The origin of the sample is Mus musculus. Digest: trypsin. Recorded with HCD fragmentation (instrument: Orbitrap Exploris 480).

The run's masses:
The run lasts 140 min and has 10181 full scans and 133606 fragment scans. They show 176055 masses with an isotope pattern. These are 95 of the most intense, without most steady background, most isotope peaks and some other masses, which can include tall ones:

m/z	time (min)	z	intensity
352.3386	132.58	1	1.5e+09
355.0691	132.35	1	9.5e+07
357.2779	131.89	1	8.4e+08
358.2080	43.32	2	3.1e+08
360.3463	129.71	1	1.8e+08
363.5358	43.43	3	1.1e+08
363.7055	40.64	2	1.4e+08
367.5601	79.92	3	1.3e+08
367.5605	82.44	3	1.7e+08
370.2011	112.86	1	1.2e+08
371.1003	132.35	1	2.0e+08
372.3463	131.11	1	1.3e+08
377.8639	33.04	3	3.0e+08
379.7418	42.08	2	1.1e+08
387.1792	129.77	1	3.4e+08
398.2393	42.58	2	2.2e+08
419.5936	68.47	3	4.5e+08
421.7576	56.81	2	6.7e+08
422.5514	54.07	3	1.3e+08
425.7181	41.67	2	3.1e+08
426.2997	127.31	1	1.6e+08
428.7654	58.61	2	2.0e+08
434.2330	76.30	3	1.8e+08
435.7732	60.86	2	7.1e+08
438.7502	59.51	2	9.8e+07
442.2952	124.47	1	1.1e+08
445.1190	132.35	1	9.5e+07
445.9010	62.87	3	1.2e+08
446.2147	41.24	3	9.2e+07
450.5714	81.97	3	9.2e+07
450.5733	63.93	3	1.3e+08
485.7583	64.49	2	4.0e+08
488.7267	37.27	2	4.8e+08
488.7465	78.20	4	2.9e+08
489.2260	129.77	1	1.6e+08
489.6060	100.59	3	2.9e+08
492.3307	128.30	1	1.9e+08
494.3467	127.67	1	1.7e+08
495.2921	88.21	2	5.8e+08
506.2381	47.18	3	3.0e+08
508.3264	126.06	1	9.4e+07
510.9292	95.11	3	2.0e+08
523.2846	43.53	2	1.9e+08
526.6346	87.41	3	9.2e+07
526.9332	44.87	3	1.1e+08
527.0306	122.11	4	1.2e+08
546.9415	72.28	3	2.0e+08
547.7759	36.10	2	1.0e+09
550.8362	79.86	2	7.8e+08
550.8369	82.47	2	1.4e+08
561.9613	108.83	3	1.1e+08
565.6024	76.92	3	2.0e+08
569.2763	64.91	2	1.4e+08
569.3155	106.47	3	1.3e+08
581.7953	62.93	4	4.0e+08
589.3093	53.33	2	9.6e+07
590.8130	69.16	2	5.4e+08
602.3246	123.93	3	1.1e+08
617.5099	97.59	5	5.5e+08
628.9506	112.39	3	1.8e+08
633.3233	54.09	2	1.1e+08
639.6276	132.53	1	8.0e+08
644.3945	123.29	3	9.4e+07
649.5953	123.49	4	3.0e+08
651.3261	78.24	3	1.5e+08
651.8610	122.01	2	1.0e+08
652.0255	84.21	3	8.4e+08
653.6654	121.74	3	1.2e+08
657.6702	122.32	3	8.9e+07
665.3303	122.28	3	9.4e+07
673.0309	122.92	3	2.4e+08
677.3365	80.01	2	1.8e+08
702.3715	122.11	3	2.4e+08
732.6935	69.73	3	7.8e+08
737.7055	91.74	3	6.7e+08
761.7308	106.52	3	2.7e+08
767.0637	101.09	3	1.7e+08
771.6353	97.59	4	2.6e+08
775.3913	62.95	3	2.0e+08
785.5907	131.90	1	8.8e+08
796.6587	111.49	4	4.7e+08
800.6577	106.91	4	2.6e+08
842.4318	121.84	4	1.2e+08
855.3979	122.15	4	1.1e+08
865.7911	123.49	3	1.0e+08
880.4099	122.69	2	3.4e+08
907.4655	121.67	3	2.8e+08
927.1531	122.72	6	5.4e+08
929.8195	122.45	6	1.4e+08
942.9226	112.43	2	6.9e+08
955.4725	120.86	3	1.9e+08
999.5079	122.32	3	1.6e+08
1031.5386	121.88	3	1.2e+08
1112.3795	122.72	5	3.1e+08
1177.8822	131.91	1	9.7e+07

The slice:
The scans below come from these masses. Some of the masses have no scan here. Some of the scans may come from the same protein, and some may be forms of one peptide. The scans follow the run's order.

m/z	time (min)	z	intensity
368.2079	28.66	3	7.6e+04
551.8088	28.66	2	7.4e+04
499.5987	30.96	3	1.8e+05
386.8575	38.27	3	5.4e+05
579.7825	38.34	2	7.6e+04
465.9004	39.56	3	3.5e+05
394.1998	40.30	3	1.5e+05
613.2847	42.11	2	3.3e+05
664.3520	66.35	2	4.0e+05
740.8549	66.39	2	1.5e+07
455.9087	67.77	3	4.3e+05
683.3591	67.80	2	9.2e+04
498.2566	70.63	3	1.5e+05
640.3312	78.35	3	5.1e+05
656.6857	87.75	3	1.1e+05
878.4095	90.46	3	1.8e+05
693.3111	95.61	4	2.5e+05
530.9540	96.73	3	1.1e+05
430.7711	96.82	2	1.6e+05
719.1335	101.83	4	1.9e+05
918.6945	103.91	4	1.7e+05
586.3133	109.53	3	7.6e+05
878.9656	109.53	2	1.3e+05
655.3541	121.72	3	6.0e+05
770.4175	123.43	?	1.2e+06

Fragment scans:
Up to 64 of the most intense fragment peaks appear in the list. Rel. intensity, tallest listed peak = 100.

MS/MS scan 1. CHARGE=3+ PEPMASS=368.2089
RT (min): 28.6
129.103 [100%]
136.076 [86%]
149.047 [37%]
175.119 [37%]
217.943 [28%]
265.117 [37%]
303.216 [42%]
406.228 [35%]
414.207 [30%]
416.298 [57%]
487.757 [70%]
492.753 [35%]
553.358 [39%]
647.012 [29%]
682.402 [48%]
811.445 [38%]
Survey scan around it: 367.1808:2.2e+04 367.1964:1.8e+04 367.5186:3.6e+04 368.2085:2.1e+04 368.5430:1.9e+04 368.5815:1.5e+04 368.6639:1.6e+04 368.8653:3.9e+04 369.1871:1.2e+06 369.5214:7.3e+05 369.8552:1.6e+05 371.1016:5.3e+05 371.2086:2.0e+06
Fragment annotation: immonium Y 136.076 | y1+ 175.119 | y7++ 406.228 | y8++ 487.757 | y7+ 811.445
Top candidate: KYPQSPRAR [good]

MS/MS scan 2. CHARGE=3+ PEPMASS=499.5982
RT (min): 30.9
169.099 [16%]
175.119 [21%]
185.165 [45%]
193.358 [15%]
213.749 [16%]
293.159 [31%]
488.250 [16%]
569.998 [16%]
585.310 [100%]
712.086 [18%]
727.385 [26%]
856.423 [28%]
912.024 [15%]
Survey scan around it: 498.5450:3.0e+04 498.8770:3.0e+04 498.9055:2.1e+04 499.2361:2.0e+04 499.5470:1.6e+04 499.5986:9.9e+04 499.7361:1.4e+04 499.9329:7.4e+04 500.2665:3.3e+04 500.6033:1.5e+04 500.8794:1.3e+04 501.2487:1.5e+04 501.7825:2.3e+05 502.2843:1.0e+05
Fragment annotation: int. AP 169.099 | y1+ 175.119 | a2+ 185.165 | y5++ 293.159 | y5+ 585.310 | y7+ 727.385 | y8+ 856.423
Top candidate: VLDANKEAAPGQQR [good]

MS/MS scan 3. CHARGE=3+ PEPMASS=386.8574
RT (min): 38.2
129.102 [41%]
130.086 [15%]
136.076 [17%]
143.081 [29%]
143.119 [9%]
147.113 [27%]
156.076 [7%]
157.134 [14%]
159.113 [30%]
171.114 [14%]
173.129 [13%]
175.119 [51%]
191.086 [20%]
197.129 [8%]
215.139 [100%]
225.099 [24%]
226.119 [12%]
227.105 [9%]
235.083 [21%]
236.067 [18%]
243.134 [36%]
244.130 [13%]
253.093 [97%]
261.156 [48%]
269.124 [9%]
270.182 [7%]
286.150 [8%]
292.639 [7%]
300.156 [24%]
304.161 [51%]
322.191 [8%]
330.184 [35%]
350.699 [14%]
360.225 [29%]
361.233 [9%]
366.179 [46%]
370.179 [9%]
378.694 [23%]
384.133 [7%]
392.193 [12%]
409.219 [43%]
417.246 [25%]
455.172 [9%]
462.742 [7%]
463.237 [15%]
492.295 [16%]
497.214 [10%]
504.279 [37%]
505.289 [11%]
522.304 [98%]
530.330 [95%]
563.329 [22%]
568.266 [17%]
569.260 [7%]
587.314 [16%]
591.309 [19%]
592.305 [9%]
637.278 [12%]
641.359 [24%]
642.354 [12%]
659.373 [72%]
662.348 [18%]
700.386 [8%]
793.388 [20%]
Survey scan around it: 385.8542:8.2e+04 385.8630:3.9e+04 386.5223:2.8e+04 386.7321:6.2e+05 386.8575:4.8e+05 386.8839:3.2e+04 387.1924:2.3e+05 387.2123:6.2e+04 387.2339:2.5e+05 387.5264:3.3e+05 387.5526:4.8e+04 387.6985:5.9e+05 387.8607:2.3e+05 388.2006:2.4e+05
Fragment annotation: y1+ 175.119 | y4-NH3++ 244.130 | y2-H2O+ 286.150 | y2+ 304.161 | b3+ 366.179 | int. DHM 384.133 | y3+ 417.246 | int. DHMA 455.172 | b4+ 497.214 | y4+ 504.279 | y5+ 591.309 | b6-H2O+ 637.278 | y6+ 662.348 | y7+ 793.388
Top candidate: LDHMASSIER [firm]

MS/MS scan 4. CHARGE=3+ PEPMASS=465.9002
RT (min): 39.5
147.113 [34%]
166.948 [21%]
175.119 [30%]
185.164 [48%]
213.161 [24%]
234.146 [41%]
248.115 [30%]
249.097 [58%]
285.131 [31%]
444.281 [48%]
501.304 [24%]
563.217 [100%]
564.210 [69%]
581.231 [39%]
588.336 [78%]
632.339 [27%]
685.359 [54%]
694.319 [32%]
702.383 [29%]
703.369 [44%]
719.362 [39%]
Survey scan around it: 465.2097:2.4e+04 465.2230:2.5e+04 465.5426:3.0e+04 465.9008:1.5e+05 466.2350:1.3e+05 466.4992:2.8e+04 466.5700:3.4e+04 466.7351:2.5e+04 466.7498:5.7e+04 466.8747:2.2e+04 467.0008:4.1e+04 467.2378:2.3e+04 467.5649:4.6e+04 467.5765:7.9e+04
Fragment annotation: y1+ 147.113 | y2+ 234.146 | b2-H2O+ 248.115 | b2-NH3+ 249.097 | y4+ 444.281 | y5+ 501.304 | b5-H2O+ 563.217 | b5-NH3+ 564.210 | b5+ 581.231 | y6+ 588.336 | y7-NH3+ 685.359 | b6+ 694.319 | y7+ 702.383
Top candidate: QHAEDLNSGPLSK [firm]

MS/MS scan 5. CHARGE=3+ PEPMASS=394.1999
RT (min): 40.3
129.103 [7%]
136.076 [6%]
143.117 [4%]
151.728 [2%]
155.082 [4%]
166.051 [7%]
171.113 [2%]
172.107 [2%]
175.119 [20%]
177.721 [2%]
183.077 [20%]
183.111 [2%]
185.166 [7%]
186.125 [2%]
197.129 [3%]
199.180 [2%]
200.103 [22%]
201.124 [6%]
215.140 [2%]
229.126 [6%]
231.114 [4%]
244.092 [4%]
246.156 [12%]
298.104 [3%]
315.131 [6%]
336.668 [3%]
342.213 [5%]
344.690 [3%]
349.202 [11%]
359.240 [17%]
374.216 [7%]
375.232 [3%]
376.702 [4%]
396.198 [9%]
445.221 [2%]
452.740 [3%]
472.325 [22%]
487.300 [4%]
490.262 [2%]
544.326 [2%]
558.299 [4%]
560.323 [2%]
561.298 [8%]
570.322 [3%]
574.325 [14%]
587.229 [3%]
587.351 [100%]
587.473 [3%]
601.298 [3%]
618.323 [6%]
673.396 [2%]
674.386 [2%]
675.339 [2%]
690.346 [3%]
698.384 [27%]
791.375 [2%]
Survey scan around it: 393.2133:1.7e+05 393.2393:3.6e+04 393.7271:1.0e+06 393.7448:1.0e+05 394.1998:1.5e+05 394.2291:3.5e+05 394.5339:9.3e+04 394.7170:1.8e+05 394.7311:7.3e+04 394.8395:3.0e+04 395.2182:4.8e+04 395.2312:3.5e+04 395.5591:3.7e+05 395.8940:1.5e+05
Fragment annotation: y1+ 175.119 | y5-H2O++ 336.668 | y6++ 396.198 | y7++ 452.740 | y4+ 561.298 | y5+ 690.346
Top candidate: EFLTEEKER [good]

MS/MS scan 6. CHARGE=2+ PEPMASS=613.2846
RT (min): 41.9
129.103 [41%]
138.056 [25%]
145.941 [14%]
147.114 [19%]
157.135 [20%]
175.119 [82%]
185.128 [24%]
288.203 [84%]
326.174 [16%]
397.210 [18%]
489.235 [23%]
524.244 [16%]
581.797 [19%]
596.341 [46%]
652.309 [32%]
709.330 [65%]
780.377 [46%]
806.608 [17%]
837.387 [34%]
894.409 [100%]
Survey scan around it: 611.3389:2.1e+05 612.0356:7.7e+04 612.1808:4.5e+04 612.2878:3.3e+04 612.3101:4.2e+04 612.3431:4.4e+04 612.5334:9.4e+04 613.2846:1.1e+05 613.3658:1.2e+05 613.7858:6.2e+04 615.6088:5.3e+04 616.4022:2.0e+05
Fragment annotation: a2+ 157.135 | y1+ 175.119 | b2+ 185.128 | y4+ 524.244 | y6+ 652.309 | y7+ 709.330 | y8+ 780.377 | y9+ 837.387 | y10+ 894.409
Top candidate: LAM[Oxidation]GGAGGASFDR [firm]

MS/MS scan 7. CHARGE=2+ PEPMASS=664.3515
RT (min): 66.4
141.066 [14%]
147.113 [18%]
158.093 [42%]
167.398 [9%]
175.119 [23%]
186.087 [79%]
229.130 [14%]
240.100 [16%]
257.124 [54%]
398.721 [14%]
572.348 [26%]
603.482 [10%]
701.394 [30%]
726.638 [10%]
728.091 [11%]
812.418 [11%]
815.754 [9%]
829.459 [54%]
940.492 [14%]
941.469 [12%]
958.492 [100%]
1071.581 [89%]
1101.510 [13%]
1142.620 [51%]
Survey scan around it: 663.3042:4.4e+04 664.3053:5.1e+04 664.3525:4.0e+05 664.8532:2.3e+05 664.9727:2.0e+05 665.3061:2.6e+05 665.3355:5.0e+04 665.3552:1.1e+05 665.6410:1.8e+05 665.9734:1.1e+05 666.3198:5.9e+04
Fragment annotation: a2+ 158.093 | y1+ 175.119 | b2+ 186.087 | a3+ 229.130 | b3-NH3+ 240.100 | b3+ 257.124 | y5+ 572.348 | y6+ 701.394 | y7-NH3+ 812.418 | y7+ 829.459 | y8-H2O+ 940.492 | y8-NH3+ 941.469 | y8+ 958.492 | y9+ 1071.581 | y10+ 1142.620
Top candidate: NAALEQENGLLR [firm]

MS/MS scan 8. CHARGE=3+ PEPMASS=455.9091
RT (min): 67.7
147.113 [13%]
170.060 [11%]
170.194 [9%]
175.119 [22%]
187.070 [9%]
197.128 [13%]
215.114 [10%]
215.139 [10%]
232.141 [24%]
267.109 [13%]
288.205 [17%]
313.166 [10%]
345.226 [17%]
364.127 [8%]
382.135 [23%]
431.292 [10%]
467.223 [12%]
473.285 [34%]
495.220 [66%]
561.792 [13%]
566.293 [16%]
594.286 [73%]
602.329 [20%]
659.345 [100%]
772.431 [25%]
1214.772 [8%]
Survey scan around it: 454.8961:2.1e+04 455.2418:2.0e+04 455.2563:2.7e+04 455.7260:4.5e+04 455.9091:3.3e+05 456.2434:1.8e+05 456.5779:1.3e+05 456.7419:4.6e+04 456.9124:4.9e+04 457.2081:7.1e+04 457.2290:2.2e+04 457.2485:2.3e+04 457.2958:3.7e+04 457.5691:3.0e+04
Fragment annotation: y1+ 175.119 | int. GE 187.070 | y2-NH3+ 215.114 | y2+ 232.141 | b2+ 267.109 | y3+ 345.226 | b3-H2O+ 364.127 | b3+ 382.135 | a4+ 467.223 | y4+ 473.285 | b4+ 495.220 | a5+ 566.293 | b5+ 594.286 | y5+ 602.329 | y6+ 659.345 | y7+ 772.431
Top candidate: HEDLVLGEQIGR [firm]

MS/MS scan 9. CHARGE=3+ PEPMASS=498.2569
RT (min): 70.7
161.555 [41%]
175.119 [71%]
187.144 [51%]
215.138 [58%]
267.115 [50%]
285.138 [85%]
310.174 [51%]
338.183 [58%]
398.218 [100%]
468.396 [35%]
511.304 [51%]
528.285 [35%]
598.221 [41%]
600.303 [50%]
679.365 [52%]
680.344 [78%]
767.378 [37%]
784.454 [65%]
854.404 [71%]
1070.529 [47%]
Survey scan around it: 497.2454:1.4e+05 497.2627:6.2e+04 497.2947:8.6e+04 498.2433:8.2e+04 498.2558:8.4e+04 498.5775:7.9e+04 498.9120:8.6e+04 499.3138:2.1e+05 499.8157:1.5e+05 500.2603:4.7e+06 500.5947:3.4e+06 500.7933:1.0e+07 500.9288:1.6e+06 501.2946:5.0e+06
Fragment annotation: y1+ 175.119 | b2+ 285.138 | y2+ 338.183 | b3+ 398.218 | b4+ 511.304 | y5+ 680.344 | y6+ 767.378 | y7+ 854.404
Top candidate: HFIIQSSDNLYR [firm]

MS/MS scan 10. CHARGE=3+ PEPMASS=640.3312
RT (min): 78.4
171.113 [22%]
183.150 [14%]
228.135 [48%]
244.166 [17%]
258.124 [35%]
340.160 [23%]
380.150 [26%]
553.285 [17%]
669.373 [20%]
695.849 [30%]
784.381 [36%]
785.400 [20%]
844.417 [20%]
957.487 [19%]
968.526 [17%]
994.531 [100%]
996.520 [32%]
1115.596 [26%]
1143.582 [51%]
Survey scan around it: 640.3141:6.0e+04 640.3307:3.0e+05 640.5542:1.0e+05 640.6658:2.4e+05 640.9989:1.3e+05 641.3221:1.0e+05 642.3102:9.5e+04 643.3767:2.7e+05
Fragment annotation: b2+ 171.113 | b3+ 228.135 | int. PGGQ 340.160 | y10-NH3++ 553.285 | y6+ 669.373 | y14++ 695.849 | y7+ 784.381 | y9+ 994.531
Top candidate: GIGMGLGPGGQPIDANHLSK [good]

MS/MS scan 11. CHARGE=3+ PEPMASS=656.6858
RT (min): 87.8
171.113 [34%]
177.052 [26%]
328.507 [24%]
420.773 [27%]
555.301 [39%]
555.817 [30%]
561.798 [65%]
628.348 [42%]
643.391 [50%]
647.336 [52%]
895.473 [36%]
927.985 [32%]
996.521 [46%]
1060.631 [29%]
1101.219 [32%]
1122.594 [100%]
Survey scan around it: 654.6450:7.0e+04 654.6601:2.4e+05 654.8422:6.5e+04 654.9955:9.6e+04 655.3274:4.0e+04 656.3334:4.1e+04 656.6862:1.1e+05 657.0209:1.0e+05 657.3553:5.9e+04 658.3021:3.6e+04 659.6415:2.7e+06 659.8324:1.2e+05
Fragment annotation: b2+ 171.113 | y9++ 561.798 | y17++ 927.985 | y9+ 1122.594
Top candidate: LGSSSLTSIPEEVREHVK [tentative]

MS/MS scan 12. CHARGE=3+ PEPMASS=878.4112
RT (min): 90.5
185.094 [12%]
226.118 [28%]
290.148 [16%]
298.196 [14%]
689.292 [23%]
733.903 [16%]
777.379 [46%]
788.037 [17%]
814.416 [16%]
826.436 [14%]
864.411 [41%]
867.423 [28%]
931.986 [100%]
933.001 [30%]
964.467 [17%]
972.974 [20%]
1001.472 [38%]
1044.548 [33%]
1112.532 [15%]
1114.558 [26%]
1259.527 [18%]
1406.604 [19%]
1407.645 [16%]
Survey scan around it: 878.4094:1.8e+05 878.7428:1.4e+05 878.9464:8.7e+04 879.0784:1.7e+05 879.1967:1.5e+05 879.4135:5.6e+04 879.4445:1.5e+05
Fragment annotation: b2-H2O+ 185.094 | b6+ 689.292 | y7+ 777.379 | y8+ 864.411 | y17-NH3++ 964.467 | y17++ 972.974 | y9+ 1001.472 | y10+ 1114.558 | b11+ 1259.527 | b12+ 1406.604
Top candidate: TTAHYDPDTQEFILHSPDFEAAK [good]

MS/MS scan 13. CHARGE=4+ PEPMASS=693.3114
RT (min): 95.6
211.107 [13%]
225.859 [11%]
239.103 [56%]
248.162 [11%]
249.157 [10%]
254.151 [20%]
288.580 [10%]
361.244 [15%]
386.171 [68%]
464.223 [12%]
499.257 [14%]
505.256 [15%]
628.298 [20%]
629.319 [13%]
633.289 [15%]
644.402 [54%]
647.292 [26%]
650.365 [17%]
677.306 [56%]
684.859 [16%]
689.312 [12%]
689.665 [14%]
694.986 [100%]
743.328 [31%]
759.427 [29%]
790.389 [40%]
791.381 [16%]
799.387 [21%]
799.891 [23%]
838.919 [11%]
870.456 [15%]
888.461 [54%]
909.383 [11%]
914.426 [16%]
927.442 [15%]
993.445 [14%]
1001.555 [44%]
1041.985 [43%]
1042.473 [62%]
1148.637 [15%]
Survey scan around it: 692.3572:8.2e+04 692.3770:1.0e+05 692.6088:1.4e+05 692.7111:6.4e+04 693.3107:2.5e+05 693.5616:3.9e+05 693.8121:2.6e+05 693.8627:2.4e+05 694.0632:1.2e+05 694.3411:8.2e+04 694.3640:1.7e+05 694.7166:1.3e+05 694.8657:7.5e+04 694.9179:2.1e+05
Fragment annotation: y8++ 464.223 | y4+ 505.256 | y6+ 677.306 | y18+++ 694.986 | y7+ 790.389 | y13++ 799.387 | y13++ isotope 799.891 | y15++ 914.426 | y8+ 927.442 | y17++ 993.445 | y18++ 1041.985
Top candidate: EGIESGDPGTDDGRFYFHLGDAMQR [good]

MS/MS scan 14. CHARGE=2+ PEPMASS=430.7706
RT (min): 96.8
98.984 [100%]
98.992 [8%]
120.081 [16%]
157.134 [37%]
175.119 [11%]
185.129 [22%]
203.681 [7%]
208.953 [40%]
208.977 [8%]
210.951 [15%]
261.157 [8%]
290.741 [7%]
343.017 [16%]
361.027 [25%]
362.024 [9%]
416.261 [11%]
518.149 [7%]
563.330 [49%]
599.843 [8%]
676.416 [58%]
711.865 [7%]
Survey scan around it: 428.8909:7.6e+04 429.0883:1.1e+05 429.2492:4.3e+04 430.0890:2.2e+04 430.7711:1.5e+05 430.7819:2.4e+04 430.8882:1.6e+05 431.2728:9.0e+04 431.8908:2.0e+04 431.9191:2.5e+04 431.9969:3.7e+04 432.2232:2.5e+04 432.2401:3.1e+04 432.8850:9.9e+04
Fragment annotation: immonium F 120.081 | a2+ 157.134 | y1+ 175.119 | b2+ 185.129 | y3+ 416.261 | y4+ 563.330 | y5+ 676.416
Top candidate: ALLFQLR [good]

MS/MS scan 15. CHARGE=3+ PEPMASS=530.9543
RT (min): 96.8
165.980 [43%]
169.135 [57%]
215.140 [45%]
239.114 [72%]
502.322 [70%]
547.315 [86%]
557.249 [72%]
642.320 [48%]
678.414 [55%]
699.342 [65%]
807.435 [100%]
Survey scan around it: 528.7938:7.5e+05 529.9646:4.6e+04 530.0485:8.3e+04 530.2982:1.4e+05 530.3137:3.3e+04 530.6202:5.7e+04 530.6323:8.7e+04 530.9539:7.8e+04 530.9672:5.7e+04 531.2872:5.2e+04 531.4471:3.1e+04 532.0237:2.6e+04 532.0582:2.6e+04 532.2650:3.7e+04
Fragment annotation: b2+ 239.114 | y5+ 547.315 | b5+ 557.249 | y7+ 807.435
Top candidate: THGNFILPYISTAR isolated at M+1 [good]

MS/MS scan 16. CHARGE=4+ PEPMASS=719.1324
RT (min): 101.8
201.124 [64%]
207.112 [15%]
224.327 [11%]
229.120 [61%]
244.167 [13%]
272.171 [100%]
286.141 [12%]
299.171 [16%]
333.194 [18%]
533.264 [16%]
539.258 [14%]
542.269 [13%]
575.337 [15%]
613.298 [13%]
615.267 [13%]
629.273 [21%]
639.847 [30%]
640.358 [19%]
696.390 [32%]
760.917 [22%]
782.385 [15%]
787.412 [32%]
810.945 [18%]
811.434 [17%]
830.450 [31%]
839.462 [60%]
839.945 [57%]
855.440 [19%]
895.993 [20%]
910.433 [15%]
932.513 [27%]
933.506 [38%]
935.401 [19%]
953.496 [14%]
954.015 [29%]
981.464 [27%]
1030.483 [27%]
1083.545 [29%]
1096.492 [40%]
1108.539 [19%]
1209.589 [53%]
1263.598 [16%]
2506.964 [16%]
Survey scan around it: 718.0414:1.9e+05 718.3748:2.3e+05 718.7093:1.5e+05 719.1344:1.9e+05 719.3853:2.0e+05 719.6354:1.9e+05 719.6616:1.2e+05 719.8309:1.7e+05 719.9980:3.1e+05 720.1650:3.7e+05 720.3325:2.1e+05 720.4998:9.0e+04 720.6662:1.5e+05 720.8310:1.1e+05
Fragment annotation: int. GLD 286.141 | b3+ 299.171 | y5+ 542.269 | y11++ 575.337 | y6+ 613.298 | y12++ 639.847 | y13++ 696.390 | y15++ 810.945 | y16-H2O++ 830.450 | y16++ 839.462 | y17++ 895.993 | y18++ 953.496 | b10+ 1083.545
Top candidate: LQGLQEEGLDLGTQIEAVRPLAHGNSK [good]

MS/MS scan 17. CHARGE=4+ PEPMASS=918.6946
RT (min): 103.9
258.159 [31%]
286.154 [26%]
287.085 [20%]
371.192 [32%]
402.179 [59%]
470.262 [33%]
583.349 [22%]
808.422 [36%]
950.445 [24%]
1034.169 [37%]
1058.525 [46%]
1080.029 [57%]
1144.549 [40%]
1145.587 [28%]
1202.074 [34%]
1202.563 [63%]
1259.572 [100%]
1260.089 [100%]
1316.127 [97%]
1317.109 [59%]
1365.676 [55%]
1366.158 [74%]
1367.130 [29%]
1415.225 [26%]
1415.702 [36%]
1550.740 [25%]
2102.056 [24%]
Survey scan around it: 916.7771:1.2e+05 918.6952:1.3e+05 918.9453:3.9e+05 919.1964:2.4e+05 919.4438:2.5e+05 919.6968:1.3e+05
Fragment annotation: int. WV-CO 258.159 | int. WV 286.154 | int. PSSV 371.192 | b3+ 402.179 | int. PSSVV 470.262 | int. PSSVVL 583.349 | y13++ 808.422 | y27+++ 1034.169 | y18++ 1080.029 | y19++ 1144.549 | y20++ 1202.074 | y21++ 1259.572 | y22++ 1316.127 | y23++ 1365.676 | y27++ 1550.740 | y17+ 2102.056
Top candidate: SQWVAPSSVVLDDEGQNEDDVEKDEERELLLK [good]

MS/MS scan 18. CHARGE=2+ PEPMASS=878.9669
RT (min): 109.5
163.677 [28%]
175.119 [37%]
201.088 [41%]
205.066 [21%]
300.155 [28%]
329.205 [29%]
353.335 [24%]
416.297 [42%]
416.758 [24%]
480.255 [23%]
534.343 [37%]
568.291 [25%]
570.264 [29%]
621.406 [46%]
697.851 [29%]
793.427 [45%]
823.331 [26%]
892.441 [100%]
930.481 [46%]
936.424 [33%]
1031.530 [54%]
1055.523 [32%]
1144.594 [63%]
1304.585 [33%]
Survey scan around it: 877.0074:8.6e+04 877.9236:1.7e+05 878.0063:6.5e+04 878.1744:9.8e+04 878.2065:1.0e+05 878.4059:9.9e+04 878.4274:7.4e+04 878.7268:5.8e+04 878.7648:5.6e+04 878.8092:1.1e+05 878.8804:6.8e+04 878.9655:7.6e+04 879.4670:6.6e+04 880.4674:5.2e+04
Fragment annotation: y1+ 175.119 | b2+ 201.088 | b3+ 300.155 | y4+ 534.343 | y7+ 793.427 | y8+ 930.481 | y9+ 1031.530
Top candidate: AEVAELLTHSGDFLVR [firm]

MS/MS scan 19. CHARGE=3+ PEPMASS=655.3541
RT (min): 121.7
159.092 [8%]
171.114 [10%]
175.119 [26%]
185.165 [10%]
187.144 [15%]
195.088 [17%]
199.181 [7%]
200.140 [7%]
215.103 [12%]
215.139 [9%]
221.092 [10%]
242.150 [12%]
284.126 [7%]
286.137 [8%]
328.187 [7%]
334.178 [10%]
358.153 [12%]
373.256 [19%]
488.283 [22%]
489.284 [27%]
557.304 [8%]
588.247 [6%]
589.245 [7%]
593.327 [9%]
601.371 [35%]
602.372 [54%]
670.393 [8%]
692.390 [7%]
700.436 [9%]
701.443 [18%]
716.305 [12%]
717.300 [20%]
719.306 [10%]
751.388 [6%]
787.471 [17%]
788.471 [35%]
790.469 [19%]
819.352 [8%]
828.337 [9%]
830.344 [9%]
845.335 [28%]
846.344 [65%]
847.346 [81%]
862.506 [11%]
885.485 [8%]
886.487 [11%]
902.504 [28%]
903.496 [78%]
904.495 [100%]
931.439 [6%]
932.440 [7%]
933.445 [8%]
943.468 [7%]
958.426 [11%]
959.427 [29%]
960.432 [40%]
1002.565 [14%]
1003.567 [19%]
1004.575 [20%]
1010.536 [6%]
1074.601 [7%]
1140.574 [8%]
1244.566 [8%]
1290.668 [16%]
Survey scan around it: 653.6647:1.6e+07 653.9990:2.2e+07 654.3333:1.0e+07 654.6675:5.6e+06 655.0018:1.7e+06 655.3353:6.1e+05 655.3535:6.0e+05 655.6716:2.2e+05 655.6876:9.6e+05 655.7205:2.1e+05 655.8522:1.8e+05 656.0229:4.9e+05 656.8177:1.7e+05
Fragment annotation: b2+ 221.092 | b3+ 334.178 | y5+ 557.304 | y11-H2O++ 593.327 | y6+ 670.393 | y8-H2O+ 886.487 | y8+ 904.495 | y10+ 1074.601 | y12+ 1290.668
Top candidate: YGLLQVSEGLSFLHSSVK [good]

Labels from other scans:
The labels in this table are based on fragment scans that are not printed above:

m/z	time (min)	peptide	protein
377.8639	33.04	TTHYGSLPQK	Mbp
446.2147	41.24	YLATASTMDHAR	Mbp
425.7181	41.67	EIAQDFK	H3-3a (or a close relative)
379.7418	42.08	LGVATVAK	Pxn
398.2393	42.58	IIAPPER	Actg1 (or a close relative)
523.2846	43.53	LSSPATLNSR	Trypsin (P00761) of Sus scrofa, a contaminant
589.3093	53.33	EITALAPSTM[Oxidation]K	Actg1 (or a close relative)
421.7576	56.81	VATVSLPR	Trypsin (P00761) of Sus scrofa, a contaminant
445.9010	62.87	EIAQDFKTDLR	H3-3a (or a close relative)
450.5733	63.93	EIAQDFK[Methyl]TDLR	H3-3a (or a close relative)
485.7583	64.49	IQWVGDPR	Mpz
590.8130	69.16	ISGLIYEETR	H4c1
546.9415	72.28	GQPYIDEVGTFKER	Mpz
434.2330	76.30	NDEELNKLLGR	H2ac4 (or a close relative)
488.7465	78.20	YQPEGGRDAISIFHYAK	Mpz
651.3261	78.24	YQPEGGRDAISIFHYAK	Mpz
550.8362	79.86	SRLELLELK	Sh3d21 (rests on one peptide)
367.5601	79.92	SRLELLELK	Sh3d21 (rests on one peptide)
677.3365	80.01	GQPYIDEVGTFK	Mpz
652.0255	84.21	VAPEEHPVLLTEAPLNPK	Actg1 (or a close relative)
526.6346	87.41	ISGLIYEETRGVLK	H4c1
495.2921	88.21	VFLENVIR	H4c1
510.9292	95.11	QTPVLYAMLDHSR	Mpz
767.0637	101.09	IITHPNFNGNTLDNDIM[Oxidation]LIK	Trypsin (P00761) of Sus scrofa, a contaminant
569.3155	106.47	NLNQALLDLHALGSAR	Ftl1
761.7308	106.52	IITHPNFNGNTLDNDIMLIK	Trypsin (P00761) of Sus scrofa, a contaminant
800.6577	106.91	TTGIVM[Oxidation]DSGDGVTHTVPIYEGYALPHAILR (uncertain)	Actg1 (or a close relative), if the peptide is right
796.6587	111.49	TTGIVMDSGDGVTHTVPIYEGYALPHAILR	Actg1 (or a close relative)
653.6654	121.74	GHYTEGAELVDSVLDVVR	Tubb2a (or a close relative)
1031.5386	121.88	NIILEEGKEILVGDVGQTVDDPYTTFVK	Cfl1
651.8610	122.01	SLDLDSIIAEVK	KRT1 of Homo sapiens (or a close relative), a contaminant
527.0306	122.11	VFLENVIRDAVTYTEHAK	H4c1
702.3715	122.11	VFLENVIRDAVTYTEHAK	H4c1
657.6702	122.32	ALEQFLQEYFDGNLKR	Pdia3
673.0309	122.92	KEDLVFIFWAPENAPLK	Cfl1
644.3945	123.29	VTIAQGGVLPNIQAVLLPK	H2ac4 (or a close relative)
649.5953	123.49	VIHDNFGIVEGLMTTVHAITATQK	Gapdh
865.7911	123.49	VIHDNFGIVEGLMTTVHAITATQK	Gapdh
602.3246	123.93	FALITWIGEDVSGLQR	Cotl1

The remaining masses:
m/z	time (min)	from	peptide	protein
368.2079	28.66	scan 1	KYPQSPRAR	Asph
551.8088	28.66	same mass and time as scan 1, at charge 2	KYPQSPRAR	Asph
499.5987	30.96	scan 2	VLDANKEAAPGQQR	Ciao3
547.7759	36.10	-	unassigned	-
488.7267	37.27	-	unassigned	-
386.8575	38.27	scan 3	LDHMASSIER	Hnrnpm
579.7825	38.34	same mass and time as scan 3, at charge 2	LDHMASSIER	Hnrnpm
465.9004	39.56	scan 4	QHAEDLNSGPLSK	Fes
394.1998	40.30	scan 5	EFLTEEKER	Rps6ka4
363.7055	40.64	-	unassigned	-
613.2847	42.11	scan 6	LAM[Oxidation]GGAGGASFDR	Hnrnpm
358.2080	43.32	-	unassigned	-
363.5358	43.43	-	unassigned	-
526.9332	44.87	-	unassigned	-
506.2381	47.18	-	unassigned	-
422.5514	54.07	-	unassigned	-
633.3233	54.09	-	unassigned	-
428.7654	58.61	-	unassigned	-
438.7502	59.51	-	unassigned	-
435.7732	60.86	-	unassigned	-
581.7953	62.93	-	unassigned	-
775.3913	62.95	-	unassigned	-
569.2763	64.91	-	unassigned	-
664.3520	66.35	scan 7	NAALEQENGLLR	Tsc22d4
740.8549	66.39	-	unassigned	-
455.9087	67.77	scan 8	HEDLVLGEQIGR	Fes
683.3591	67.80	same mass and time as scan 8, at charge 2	HEDLVLGEQIGR	Fes
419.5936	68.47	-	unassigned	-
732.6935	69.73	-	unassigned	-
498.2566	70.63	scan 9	HFIIQSSDNLYR	Fes
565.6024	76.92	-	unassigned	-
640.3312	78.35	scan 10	GIGMGLGPGGQPIDANHLSK	Hnrnpm
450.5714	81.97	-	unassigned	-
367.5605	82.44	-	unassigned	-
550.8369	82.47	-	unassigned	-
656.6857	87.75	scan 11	LGSSSLTSIPEEVREHVK (uncertain)	Scyl2, if the peptide is right
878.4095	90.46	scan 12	TTAHYDPDTQEFILHSPDFEAAK	Acox3
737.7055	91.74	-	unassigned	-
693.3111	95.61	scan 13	EGIESGDPGTDDGRFYFHLGDAMQR	Asph
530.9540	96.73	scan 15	THGNFILPYISTAR isolated at M+1	Ciao3
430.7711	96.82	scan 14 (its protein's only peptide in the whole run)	ALLFQLR	Ap5m1 (rests on one peptide)
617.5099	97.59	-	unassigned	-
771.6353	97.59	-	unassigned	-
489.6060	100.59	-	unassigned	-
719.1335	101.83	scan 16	LQGLQEEGLDLGTQIEAVRPLAHGNSK	Syne3
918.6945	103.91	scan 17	SQWVAPSSVVLDDEGQNEDDVEKDEERELLLK	Dis3
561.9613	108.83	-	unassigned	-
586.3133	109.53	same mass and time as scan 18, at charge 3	AEVAELLTHSGDFLVR	Fes
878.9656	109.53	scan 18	AEVAELLTHSGDFLVR	Fes
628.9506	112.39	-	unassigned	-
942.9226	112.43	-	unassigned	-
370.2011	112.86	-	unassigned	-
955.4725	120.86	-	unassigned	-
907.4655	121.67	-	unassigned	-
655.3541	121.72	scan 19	YGLLQVSEGLSFLHSSVK	Scyl2
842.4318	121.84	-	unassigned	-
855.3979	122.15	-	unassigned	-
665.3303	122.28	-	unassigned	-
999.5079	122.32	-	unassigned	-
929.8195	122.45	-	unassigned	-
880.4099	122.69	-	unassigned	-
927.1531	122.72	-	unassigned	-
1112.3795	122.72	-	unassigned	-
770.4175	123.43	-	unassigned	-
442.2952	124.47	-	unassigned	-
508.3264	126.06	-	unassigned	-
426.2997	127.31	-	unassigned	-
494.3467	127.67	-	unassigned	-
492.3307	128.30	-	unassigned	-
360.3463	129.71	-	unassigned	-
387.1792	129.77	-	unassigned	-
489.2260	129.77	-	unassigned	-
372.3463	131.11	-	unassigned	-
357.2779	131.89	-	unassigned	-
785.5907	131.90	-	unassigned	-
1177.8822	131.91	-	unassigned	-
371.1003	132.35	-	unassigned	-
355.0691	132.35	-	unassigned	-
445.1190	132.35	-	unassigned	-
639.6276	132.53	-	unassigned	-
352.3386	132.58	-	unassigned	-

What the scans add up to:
- Scans 1 and 13: 2 peptides of Aspartyl/asparaginyl beta-hydroxylase (Asph, Q8BSY0). These scans cover residues 353-361 and 496-520 of its 741 residues.
- Scans 2 and 15: 2 peptides of Cytosolic iron-sulfur assembly component 3 (Ciao3, Q7TMW6). These scans cover residues 97-110 and 200-213 of its 476 residues.
- Scans 3, 6 and 10: 3 peptides of Heterogeneous nuclear ribonucleoprotein M (Hnrnpm, Q9D0E1). These scans cover residues 302-321, 461-470 and 608-620 of its 729 residues.
- Scans 4, 8, 9 and 18: 4 peptides of Tyrosine-protein kinase Fes/Fps (Fes, P16879). These scans cover residues 89-101, 468-483, 503-514 and 558-569 of its 822 residues.